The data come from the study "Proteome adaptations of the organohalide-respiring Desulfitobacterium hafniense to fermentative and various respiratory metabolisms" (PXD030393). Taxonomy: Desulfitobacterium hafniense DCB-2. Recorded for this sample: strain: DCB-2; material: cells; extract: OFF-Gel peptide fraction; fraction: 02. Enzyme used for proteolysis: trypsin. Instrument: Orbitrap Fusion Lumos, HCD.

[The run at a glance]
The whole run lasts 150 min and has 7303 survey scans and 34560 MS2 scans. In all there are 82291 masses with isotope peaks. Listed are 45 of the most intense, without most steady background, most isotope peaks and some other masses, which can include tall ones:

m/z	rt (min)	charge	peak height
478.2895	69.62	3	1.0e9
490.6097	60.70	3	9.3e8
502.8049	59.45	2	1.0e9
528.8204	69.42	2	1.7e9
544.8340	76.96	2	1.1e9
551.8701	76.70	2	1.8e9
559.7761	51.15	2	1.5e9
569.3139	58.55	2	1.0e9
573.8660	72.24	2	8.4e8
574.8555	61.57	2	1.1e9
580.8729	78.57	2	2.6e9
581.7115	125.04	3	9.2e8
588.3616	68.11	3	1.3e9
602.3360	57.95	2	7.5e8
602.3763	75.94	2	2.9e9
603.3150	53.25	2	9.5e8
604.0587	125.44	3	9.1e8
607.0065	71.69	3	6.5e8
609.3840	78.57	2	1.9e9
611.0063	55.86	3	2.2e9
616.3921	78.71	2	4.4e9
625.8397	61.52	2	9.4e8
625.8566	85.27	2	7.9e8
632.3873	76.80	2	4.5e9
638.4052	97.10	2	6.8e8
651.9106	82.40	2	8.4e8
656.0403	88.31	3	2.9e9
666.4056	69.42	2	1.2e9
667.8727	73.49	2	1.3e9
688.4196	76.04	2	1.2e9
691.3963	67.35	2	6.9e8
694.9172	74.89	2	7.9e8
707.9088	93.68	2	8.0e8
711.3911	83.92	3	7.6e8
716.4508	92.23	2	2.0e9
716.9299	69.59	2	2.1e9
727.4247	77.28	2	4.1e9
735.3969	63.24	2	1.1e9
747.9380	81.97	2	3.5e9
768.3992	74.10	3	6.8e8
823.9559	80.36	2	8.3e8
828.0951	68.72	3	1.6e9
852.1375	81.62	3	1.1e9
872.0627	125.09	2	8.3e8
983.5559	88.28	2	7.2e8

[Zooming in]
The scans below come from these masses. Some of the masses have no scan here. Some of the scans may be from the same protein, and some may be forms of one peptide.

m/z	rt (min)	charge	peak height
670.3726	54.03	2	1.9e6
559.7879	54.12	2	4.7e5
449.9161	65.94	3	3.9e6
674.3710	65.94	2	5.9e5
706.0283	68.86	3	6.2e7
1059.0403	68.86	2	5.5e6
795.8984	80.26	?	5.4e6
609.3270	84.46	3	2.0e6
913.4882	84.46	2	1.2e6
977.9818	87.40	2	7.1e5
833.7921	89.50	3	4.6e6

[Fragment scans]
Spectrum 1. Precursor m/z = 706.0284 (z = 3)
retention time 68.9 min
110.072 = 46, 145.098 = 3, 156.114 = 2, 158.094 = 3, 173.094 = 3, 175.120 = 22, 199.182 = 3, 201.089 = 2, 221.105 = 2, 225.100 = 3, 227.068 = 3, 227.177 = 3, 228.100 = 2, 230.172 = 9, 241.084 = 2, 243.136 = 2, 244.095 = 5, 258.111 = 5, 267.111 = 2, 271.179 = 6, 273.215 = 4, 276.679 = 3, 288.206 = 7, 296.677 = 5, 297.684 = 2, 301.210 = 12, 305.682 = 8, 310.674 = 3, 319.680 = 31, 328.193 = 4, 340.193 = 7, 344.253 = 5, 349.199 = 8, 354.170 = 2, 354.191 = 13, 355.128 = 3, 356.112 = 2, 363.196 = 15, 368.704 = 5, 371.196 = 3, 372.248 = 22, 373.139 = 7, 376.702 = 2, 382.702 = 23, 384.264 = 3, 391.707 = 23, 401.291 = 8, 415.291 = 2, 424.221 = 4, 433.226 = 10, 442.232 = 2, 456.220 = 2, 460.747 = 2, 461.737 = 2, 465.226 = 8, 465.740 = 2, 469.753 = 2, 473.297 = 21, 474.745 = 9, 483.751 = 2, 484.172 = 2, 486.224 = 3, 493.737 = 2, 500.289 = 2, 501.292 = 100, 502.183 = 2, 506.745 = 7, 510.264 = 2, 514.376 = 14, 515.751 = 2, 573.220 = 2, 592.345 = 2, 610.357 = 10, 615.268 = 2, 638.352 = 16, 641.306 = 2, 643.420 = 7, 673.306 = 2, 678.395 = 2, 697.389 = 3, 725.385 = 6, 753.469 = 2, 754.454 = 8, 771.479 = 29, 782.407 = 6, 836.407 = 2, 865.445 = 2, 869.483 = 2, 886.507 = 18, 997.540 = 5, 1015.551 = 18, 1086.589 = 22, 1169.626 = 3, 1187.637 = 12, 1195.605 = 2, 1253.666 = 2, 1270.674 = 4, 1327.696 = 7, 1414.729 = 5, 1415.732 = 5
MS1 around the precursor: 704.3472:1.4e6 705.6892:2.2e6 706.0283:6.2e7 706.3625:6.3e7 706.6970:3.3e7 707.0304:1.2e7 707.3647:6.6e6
Assignment: [TMT6plex]-AAEHSGM[Oxidation]TAEDQELLLR
Probability: 0.99
Alternative assignments: none
Protein: CRISPR-associated protein, CT1132 family (Dhaf_3938, B8FSG4)
What each peak is: 110.072 [immonium H], 145.098 [int(TA-CO)], 158.094 [y1-NH3+], 173.094 [int(TA)], 175.120 [y1+], 199.182 [int(LL-CO)], 201.089 [int(AE)], 225.100 [int(HS)], 227.177 [int(LL)], 230.172 [intact tag], 243.136 [int(EL)], 244.095 [int(DQ)], 258.111 [int(QE)], 267.111 [int(EH)], 271.179 [y2-NH3+], 273.215 [a1+], 288.206 [y2+], 301.210 [b1+], 310.674 [b4-H2O++], 319.680 [b4++], 344.253 [a2+], 354.191 [b5-H2O++], 355.128 [int(EDQ-H2O)], 363.196 [b5++], 371.196 [int(QEL)], 372.248 [b2+], 373.139 [int(EDQ)], 382.702 [b6-H2O++], 384.264 [y3-NH3+], 391.707 [b6++], 401.291 [y3+], 456.220 [b7-H2O++], 465.226 [b7++], 473.297 [a3+], 486.224 [int(DQEL)], 501.292 [b3+], 502.183 [int(EDQE)], 506.745 [b8-H2O++], 514.376 [y4+], 515.751 [b8++], 610.357 [a4+], 638.352 [b4+], 643.420 [y5+], 673.306 [b11++], 697.389 [a5+], 725.385 [b5+], 753.469 [y6-H2O+], 754.454 [y6-NH3+], 771.479 [y6+], 782.407 [b6+], 865.445 [b7-CH4SO+], 869.483 [y7-NH3+], 886.507 [y7+], 997.540 [y8-H2O+], 1015.551 [y8+], 1086.589 [y9+], 1169.626 [y10-H2O+], 1187.637 [y10+], 1270.674 [y11-CH4SO+], 1327.696 [y12-CH4SO+], 1414.729 [y13-CH4SO+], 1415.732 [y13-CH4SO+ isotope]

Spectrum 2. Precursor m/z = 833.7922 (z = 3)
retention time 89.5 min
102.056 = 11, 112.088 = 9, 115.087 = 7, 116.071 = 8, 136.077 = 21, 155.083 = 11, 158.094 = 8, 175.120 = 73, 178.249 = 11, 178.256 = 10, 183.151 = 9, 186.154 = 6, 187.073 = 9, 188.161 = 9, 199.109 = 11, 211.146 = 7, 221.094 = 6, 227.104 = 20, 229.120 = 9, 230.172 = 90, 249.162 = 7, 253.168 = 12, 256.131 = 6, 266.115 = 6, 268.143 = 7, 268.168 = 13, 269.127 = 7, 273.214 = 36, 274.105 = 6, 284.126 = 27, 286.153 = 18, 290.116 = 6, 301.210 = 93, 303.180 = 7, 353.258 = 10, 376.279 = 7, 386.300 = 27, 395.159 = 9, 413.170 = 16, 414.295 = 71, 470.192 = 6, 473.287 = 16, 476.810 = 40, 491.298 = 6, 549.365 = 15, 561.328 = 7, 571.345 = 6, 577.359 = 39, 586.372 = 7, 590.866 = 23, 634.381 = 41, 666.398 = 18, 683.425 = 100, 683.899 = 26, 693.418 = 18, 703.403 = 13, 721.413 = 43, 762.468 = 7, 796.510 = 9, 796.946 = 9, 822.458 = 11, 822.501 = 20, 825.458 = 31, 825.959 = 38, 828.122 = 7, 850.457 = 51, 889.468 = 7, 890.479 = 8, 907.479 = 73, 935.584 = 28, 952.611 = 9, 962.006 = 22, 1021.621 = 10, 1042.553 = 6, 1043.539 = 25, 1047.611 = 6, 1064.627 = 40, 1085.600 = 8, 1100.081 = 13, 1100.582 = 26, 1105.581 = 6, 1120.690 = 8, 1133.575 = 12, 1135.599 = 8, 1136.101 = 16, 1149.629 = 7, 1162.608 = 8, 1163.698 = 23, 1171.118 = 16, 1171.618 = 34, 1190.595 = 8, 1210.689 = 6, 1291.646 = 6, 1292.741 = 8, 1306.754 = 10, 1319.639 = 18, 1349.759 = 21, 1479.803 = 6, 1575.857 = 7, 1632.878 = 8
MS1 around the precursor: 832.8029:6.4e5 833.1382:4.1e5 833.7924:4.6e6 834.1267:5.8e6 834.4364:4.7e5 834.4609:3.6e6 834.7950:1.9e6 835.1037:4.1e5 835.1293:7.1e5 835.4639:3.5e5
Assignment: [TMT6plex]-ALYGSEGPEGEVEIRPLGIQR
Probability: 0.99
Alternative assignments: none
Protein: CRISPR-associated endoribonuclease (Dhaf_3942, B8FSG8)
What each peak is: 102.056 [immonium E], 112.088 [immonium R-NH3], 136.077 [immonium Y], 155.083 [int(GP)], 158.094 [y1-NH3+], 175.120 [y1+], 183.151 [int(PL-CO)], 187.073 [int(EG)], 199.109 [int(PE-CO)], 211.146 [int(PL)], 221.094 [int(YG)], 227.104 [int(PE)], 229.120 [int(EV)], 230.172 [intact tag], 266.115 [int(EGP-H2O)], 268.168 [int(PLG)], 273.214 [a1+], 274.105 [int(GSE)], 284.126 [int(EGP)], 286.153 [y2-NH3+], 301.210 [b1+], 303.180 [y2+], 386.300 [a2+], 413.170 [int(EGPE)], 414.295 [b2+], 473.287 [y4+], 476.810 [y8++], 549.365 [a3+], 577.359 [b3+], 586.372 [y5+], 590.866 [y10++], 634.381 [b4+], 666.398 [y6-NH3+], 683.425 [y6+], 683.899 [y12++], 693.418 [a5+], 703.403 [b5-H2O+], 721.413 [b5+], 796.946 [y14++], 822.458 [a6+], 822.501 [y7-NH3+], 825.458 [y15++], 825.959 [y15++ isotope], 828.122 [p-NH3+++], 850.457 [b6+], 889.468 [b7-H2O+], 890.479 [b7-H2O+ isotope], 907.479 [b7+], 935.584 [y8-NH3+], 952.611 [y8+], 962.006 [y18++], 1042.553 [b18++], 1043.539 [y19++], 1064.627 [y9-NH3+], 1100.081 [y20++], 1100.582 [y20++ isotope], 1105.581 [a9+], 1133.575 [b9+], 1162.608 [a10+], 1163.698 [y10-NH3+], 1190.595 [b10+], 1291.646 [a11+], 1292.741 [y11-NH3+], 1319.639 [b11+], 1349.759 [y12-NH3+], 1575.857 [y14-NH3+], 1632.878 [y15-NH3+]

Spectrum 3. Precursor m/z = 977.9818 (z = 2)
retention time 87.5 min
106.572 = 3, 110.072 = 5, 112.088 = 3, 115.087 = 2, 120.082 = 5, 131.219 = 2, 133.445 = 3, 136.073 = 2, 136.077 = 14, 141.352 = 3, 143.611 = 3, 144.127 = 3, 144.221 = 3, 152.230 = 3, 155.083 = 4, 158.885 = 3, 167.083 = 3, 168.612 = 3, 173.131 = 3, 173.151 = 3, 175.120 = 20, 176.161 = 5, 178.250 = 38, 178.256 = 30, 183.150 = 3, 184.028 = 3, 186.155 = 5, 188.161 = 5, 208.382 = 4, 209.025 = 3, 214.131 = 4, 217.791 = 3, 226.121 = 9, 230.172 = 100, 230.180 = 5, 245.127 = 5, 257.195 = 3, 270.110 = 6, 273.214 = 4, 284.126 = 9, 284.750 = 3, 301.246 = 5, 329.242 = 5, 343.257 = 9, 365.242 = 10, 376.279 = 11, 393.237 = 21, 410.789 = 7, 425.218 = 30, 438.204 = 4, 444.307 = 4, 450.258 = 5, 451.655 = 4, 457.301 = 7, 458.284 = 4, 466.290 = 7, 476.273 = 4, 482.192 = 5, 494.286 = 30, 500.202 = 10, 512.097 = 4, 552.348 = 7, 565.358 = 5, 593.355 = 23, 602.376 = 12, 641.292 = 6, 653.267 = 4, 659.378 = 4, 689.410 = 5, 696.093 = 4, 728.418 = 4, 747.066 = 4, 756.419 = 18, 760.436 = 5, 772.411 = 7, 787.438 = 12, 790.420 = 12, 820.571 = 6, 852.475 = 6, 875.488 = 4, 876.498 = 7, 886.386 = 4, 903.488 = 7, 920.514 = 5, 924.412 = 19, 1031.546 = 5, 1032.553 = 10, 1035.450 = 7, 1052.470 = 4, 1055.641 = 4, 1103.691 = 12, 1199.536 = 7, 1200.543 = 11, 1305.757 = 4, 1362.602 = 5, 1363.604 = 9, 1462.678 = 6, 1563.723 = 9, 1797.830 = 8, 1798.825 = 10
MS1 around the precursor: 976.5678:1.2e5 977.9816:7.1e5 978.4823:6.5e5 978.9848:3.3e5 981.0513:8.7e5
Assignment: [TMT6plex]-YTVYFQPGETDYSR
Probability: 0.99
Alternative assignments: none
Protein: CRISPR-associated endoribonuclease (Dhaf_3942, B8FSG8)
What each peak is: 112.088 [immonium R-NH3], 120.082 [immonium F], 136.077 [immonium Y], 175.120 [y1+], 230.172 [intact tag], 245.127 [y2-NH3+], 284.126 [int(PGE)], 365.242 [a1+], 393.237 [b1+], 425.218 [y3+], 466.290 [a2+], 476.273 [b2-H2O+], 494.286 [b2+], 500.202 [int(PGETD)], 565.358 [a3+], 593.355 [b3+], 641.292 [y5+], 728.418 [a4+], 756.419 [b4+], 875.488 [a5+], 903.488 [b5+], 924.412 [y8+], 1031.546 [b6+], 1035.450 [y9-NH3+], 1052.470 [y9+], 1199.536 [y10+], 1362.602 [y11+]

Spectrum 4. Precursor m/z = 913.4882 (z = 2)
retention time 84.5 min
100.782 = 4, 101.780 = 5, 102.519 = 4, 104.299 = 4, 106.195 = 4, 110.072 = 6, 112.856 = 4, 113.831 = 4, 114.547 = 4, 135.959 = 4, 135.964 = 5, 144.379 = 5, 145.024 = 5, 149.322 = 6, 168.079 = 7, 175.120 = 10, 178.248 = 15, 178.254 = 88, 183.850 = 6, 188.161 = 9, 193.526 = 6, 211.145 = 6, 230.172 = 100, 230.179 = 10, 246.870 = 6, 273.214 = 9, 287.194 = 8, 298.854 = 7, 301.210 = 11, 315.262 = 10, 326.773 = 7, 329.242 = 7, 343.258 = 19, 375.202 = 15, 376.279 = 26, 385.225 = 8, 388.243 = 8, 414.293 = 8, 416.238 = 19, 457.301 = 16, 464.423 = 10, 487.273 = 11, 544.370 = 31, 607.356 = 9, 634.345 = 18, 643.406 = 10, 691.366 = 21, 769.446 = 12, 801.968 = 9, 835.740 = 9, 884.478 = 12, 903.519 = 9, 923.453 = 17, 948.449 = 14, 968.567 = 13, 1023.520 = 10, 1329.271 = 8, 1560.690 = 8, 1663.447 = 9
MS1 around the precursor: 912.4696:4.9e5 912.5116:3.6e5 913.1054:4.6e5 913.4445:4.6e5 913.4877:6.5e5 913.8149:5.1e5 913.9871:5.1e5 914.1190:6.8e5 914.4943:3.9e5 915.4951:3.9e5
Assignment: [TMT6plex]-GEAFGLVGESGC[Carbamidomethyl]GK[TMT6plex]
Probability: 0.99
Alternative assignments: none
Protein: Oligopeptide/dipeptide ABC transporter, ATPase subunit (Dhaf_0457, B8G201)
What each peak is: 230.172 [intact tag], 287.194 [b1+], 376.279 [y1+], 388.243 [a2+], 416.238 [b2+], 487.273 [b3+], 634.345 [b4+], 691.366 [b5+], 903.519 [b7+], 923.453 [y7+]

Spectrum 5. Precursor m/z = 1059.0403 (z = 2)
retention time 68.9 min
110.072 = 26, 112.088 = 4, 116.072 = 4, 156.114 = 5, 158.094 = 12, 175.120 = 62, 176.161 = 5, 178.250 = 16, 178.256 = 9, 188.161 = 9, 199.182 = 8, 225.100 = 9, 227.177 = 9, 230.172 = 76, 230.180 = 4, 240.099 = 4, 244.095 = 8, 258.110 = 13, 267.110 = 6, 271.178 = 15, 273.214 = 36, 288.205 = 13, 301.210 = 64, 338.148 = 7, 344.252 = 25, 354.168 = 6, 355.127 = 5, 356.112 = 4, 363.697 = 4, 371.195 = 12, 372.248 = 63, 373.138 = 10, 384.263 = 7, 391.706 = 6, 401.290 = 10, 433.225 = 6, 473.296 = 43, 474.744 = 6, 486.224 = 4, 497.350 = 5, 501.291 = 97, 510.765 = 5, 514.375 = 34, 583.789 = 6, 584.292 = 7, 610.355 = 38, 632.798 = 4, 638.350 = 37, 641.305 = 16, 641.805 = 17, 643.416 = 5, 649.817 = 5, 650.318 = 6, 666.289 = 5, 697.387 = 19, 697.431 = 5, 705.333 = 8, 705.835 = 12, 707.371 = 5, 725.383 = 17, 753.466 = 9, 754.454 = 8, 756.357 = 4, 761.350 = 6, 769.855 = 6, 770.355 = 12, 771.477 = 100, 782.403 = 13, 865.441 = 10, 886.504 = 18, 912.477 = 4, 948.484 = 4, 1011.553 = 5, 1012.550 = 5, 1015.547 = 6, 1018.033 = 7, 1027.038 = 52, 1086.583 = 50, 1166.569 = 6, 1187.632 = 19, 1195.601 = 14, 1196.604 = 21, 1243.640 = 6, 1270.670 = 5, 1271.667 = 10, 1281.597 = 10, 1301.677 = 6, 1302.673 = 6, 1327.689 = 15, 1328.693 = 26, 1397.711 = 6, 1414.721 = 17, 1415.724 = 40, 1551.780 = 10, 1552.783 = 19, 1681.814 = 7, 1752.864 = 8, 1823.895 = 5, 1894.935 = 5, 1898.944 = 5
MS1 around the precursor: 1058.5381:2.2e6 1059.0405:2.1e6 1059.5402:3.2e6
Assignment: [TMT6plex]-AAEHSGM[Oxidation]TAEDQELLLR via the M+1 peak
Probability: 0.99
Alternative assignments: none
Protein: CRISPR-associated protein, CT1132 family (Dhaf_3938, B8FSG4)
What each peak is: 110.072 [immonium H], 112.088 [immonium R-NH3], 158.094 [y1-NH3+], 175.120 [y1+], 199.182 [int(LL-CO)], 225.100 [int(HS)], 227.177 [int(LL)], 230.172 [intact tag], 240.099 [int(QE-H2O)], 244.095 [int(DQ)], 258.110 [int(QE)], 267.110 [int(EH)], 271.178 [y2-NH3+], 273.214 [a1+], 288.205 [y2+], 301.210 [b1+], 338.148 [int(AEH)], 344.252 [a2+], 355.127 [int(EDQ-H2O)], 371.195 [int(QEL)], 372.248 [b2+], 373.138 [int(EDQ)], 384.263 [y3-NH3+], 401.290 [y3+], 473.296 [a3+], 486.224 [int(DQEL)], 497.350 [y4-NH3+], 501.291 [b3+], 514.375 [y4+], 610.355 [a4+], 638.350 [b4+], 643.416 [y5+], 697.387 [a5+], 707.371 [b5-H2O+], 725.383 [b5+], 753.466 [y6-H2O+], 754.454 [y6-NH3+], 771.477 [y6+], 782.403 [b6+], 865.441 [b7-CH4SO+], 886.504 [y7+], 1015.547 [y8+], 1086.583 [y9+], 1166.569 [b10-CH4SO+], 1187.632 [y10+], 1270.670 [y11-CH4SO+], 1271.667 [y11-CH4SO+ isotope], 1281.597 [b11-CH4SO+], 1327.689 [y12-CH4SO+], 1328.693 [y12-CH4SO+ isotope], 1414.721 [y13-CH4SO+], 1415.724 [y13-CH4SO+ isotope], 1551.780 [y14-CH4SO+], 1552.783 [y14-CH4SO+ isotope]

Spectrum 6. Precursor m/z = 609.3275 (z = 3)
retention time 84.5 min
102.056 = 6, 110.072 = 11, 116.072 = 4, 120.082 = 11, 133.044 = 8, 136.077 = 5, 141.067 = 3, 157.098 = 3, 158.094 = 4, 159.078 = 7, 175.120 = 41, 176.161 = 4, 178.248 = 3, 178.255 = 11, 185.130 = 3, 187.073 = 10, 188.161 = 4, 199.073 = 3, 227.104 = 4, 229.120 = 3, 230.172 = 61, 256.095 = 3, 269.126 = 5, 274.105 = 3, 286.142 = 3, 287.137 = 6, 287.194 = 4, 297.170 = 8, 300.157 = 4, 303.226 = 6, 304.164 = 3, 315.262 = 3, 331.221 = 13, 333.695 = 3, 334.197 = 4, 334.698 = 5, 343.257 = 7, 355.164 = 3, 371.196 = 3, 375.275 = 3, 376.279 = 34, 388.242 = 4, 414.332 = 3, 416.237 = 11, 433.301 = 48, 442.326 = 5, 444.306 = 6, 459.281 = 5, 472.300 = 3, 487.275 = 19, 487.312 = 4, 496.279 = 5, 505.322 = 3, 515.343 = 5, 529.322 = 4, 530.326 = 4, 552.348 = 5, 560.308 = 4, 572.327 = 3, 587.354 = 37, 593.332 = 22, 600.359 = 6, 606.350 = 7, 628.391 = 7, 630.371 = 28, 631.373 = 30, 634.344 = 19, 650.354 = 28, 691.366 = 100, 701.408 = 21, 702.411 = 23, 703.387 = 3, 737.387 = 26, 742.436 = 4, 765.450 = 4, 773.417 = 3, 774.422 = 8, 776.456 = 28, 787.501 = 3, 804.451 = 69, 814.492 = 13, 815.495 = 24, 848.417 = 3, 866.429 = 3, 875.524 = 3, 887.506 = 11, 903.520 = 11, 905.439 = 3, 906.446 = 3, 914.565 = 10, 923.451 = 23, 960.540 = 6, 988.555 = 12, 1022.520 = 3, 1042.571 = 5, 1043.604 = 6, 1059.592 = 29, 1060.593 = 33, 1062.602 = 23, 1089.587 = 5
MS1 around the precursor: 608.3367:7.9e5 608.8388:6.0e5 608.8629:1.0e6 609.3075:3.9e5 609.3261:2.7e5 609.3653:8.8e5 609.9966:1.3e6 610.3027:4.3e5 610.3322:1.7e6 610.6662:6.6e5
The same neutral mass as scan 4, in a different charge state and at about the same time. Shared peaks include that scan's b1+, b2+, b3+, b4+, b5+, b7+, y1+ and y7+.
Assignment: [TMT6plex]-GEAFGLVGESGC[Carbamidomethyl]GK[TMT6plex]
Probability: 0.99
Alternative assignments: none
Protein: Oligopeptide/dipeptide ABC transporter, ATPase subunit (Dhaf_0457, B8G201)
What each peak is: 102.056 [immonium E], 120.082 [immonium F], 133.044 [immonium C(cam)], 230.172 [intact tag], 256.095 [int(GES-H2O)], 274.105 [int(GES)], 286.142 [int(VGE)], 287.194 [b1+], 297.170 [y3++], 376.279 [y1+], 388.242 [a2+], 416.237 [b2+], 433.301 [y2+], 459.281 [a3+], 487.275 [b3+], 593.332 [y3+], 606.350 [a4+], 634.344 [b4+], 650.354 [y4+], 691.366 [b5+], 737.387 [y5+], 776.456 [a6+], 804.451 [b6+], 848.417 [y6-H2O+], 866.429 [y6+], 875.524 [a7+], 903.520 [b7+], 905.439 [y7-H2O+], 923.451 [y7+], 960.540 [b8+], 1022.520 [y8+], 1089.587 [b9+]

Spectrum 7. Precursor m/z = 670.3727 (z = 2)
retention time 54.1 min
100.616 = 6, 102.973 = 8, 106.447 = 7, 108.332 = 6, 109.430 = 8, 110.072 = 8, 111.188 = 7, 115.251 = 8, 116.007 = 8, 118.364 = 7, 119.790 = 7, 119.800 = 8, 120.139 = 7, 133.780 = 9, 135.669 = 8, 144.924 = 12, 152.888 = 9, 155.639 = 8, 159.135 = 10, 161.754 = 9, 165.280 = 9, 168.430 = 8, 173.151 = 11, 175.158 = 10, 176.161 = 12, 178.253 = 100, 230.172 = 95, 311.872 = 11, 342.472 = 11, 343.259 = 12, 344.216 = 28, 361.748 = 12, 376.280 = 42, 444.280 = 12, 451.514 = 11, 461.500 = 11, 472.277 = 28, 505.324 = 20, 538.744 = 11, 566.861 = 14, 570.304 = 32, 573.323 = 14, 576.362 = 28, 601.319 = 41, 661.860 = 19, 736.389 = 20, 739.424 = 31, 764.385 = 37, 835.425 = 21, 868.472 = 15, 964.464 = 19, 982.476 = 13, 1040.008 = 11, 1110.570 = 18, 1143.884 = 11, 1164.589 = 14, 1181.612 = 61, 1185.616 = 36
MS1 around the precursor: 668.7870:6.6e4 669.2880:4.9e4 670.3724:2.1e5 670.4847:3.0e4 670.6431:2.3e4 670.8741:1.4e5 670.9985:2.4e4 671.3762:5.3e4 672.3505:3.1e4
Assignment: [TMT6plex]-NQEYAEK[TMT6plex]
Probability: 0.99
Alternative assignments: none
Protein: Trk system potassium uptake protein TrkA (Dhaf_2907, B8FYK7)
What each peak is: 230.172 [intact tag], 344.216 [b1+], 376.280 [y1+], 444.280 [a2+], 472.277 [b2+], 505.324 [y2+], 573.323 [a3+], 576.362 [y3+], 601.319 [b3+], 661.860 [p-NH3++], 736.389 [a4+], 739.424 [y4+], 764.385 [b4+], 835.425 [b5+], 868.472 [y5+], 964.464 [b6+]

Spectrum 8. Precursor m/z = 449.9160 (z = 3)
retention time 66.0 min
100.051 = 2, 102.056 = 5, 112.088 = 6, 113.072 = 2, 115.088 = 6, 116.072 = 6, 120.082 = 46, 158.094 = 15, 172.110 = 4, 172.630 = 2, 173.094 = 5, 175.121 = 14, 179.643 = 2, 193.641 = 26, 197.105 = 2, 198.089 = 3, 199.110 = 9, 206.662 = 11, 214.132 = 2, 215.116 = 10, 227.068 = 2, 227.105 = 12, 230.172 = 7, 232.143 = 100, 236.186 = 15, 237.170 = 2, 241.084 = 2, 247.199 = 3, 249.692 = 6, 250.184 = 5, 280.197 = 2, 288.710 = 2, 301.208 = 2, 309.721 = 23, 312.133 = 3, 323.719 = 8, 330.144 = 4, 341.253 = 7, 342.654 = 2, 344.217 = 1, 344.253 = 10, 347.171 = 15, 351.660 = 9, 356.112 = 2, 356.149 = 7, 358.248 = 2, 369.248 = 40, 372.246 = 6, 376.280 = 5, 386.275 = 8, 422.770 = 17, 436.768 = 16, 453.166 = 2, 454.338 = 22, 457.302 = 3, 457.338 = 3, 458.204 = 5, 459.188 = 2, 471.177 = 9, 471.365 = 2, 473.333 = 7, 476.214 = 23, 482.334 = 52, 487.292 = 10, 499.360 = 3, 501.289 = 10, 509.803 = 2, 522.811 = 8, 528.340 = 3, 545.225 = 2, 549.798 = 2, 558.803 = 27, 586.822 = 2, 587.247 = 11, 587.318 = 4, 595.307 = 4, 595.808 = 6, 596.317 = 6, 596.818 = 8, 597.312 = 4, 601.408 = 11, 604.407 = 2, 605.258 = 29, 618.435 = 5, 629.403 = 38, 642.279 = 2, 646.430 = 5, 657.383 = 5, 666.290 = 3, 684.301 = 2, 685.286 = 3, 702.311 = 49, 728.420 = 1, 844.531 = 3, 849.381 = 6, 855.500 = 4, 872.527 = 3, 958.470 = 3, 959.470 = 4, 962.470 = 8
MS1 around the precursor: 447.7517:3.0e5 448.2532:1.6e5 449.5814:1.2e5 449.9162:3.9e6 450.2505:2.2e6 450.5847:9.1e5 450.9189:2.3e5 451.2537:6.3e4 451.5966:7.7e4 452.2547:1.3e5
Assignment: [TMT6plex]-RLFPEEDGR
Probability: 0.99
Alternative assignments: none
Protein: CRISPR-associated protein, CT1132 family (Dhaf_3938, B8FSG4)
What each peak is: 102.056 [immonium E], 112.088 [immonium R-NH3], 120.082 [immonium F], 158.094 [y1-NH3+], 175.121 [y1+], 193.641 [b1++], 199.110 [int(PE-CO)], 214.132 [y2-H2O+], 215.116 [y2-NH3+], 227.105 [int(PE)], 230.172 [intact tag], 232.143 [y2+], 250.184 [b2++], 323.719 [b3++], 330.144 [y3-NH3+], 342.654 [y6-H2O++], 347.171 [y3+], 351.660 [y6++], 356.149 [int(PEE)], 372.246 [b4++], 386.275 [b1+], 436.768 [b5++], 458.204 [y4-H2O+], 459.188 [y4-NH3+], 471.177 [int(PEED)], 471.365 [a2+], 476.214 [y4+], 482.334 [b2-NH3+], 499.360 [b2+], 501.289 [b6++], 549.798 [b7-H2O++], 558.803 [b7++], 587.247 [y5-H2O+], 587.318 [b8++], 605.258 [y5+], 618.435 [a3+], 629.403 [b3-NH3+], 646.430 [b3+], 684.301 [y6-H2O+], 685.286 [y6-NH3+], 702.311 [y6+], 844.531 [a5+], 849.381 [y7+], 855.500 [b5-NH3+], 872.527 [b5+], 962.470 [y8+]

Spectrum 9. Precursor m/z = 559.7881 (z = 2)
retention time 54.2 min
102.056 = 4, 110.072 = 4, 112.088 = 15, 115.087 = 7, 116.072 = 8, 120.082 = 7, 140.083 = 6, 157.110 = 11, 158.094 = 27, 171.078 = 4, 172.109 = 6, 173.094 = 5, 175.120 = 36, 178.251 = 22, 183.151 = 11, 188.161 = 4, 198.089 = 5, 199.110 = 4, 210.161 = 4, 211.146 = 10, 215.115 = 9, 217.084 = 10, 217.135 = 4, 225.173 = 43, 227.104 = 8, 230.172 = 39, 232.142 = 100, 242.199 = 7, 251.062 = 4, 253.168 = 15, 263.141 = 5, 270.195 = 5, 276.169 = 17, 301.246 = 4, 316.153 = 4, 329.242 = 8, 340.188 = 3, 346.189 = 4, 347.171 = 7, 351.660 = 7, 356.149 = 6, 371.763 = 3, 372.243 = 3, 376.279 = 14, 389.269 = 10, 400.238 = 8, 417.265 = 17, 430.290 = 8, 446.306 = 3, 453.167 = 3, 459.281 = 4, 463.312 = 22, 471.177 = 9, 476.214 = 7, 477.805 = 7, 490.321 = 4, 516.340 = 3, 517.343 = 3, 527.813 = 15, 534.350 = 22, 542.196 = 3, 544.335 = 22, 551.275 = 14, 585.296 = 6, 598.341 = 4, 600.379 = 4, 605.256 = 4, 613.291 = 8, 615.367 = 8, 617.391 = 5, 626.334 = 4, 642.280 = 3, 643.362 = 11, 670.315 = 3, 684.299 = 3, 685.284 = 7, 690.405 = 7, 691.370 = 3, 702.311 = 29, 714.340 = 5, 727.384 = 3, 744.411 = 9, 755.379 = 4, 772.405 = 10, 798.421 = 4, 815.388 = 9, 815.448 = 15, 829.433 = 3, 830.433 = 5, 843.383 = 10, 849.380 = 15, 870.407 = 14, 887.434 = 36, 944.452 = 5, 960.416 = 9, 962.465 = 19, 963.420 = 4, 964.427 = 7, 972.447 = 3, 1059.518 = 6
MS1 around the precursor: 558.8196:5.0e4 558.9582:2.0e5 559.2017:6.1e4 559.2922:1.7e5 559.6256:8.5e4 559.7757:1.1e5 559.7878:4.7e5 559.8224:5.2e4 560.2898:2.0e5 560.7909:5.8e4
Against scan 8, this peptide measures about 229.16 Da lighter. The peaks in common include scan 8's y2+, y3+, y4+, y5+, y6+, y6++, y7+ and y8+. Moved by the same mass: scan 8's b2+ to 270.195, b3+ to 417.265, b5+ to 643.362.
Assignment: RLFPEEDGR
Probability: 0.99
Alternative assignments: none
Protein: CRISPR-associated protein, CT1132 family (Dhaf_3938, B8FSG4)
What each peak is: 102.056 [immonium E], 112.088 [immonium R-NH3], 120.082 [immonium F], 157.110 [y1-H2O+], 158.094 [y1-NH3+], 175.120 [y1+], 199.110 [int(PE-CO)], 215.115 [y2-NH3+], 227.104 [int(PE)], 232.142 [y2+], 242.199 [a2+], 253.168 [b2-NH3+], 270.195 [b2+], 347.171 [y3+], 351.660 [y6++], 356.149 [int(PEE)], 389.269 [a3+], 400.238 [b3-NH3+], 417.265 [b3+], 471.177 [int(PEED)], 476.214 [y4+], 551.275 [p-NH3++], 605.256 [y5+], 615.367 [a5+], 626.334 [b5-NH3+], 643.362 [b5+], 684.299 [y6-H2O+], 685.284 [y6-NH3+], 702.311 [y6+], 744.411 [a6+], 755.379 [b6-NH3+], 772.405 [b6+], 849.380 [y7+], 870.407 [b7-NH3+], 887.434 [b7+], 944.452 [b8+], 962.465 [y8+]

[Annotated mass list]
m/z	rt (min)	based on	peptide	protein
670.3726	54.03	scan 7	[TMT6plex]-NQEYAEK[TMT6plex]	Trk system potassium uptake protein TrkA (B8FYK7)
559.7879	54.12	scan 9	RLFPEEDGR	CRISPR-associated protein, CT1132 family (B8FSG4)
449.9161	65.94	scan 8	[TMT6plex]-RLFPEEDGR	CRISPR-associated protein, CT1132 family (B8FSG4)
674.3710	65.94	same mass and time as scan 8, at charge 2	[TMT6plex]-RLFPEEDGR	CRISPR-associated protein, CT1132 family (B8FSG4)
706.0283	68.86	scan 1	[TMT6plex]-AAEHSGM[Oxidation]TAEDQELLLR	CRISPR-associated protein, CT1132 family (B8FSG4)
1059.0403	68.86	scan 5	[TMT6plex]-AAEHSGM[Oxidation]TAEDQELLLR via the M+1 peak	CRISPR-associated protein, CT1132 family (B8FSG4)
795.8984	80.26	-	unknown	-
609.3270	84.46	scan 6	[TMT6plex]-GEAFGLVGESGC[Carbamidomethyl]GK[TMT6plex]	Oligopeptide/dipeptide ABC transporter, ATPase subunit (B8G201)
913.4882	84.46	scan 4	[TMT6plex]-GEAFGLVGESGC[Carbamidomethyl]GK[TMT6plex]	Oligopeptide/dipeptide ABC transporter, ATPase subunit (B8G201)
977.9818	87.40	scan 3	[TMT6plex]-YTVYFQPGETDYSR	CRISPR-associated endoribonuclease (B8FSG8)
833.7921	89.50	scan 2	[TMT6plex]-ALYGSEGPEGEVEIRPLGIQR	CRISPR-associated endoribonuclease (B8FSG8)

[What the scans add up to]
- Scans 1, 5, 8 and 9: 2 peptides of CRISPR-associated protein, CT1132 family (Dhaf_3938, B8FSG4). These scans cover residues 29-37 and 194-210 of its 316 residues.
- Scans 2 and 3: 2 peptides of CRISPR-associated endoribonuclease (Dhaf_3942, B8FSG8). These scans cover residues 150-163 and 175-195 of its 246 residues.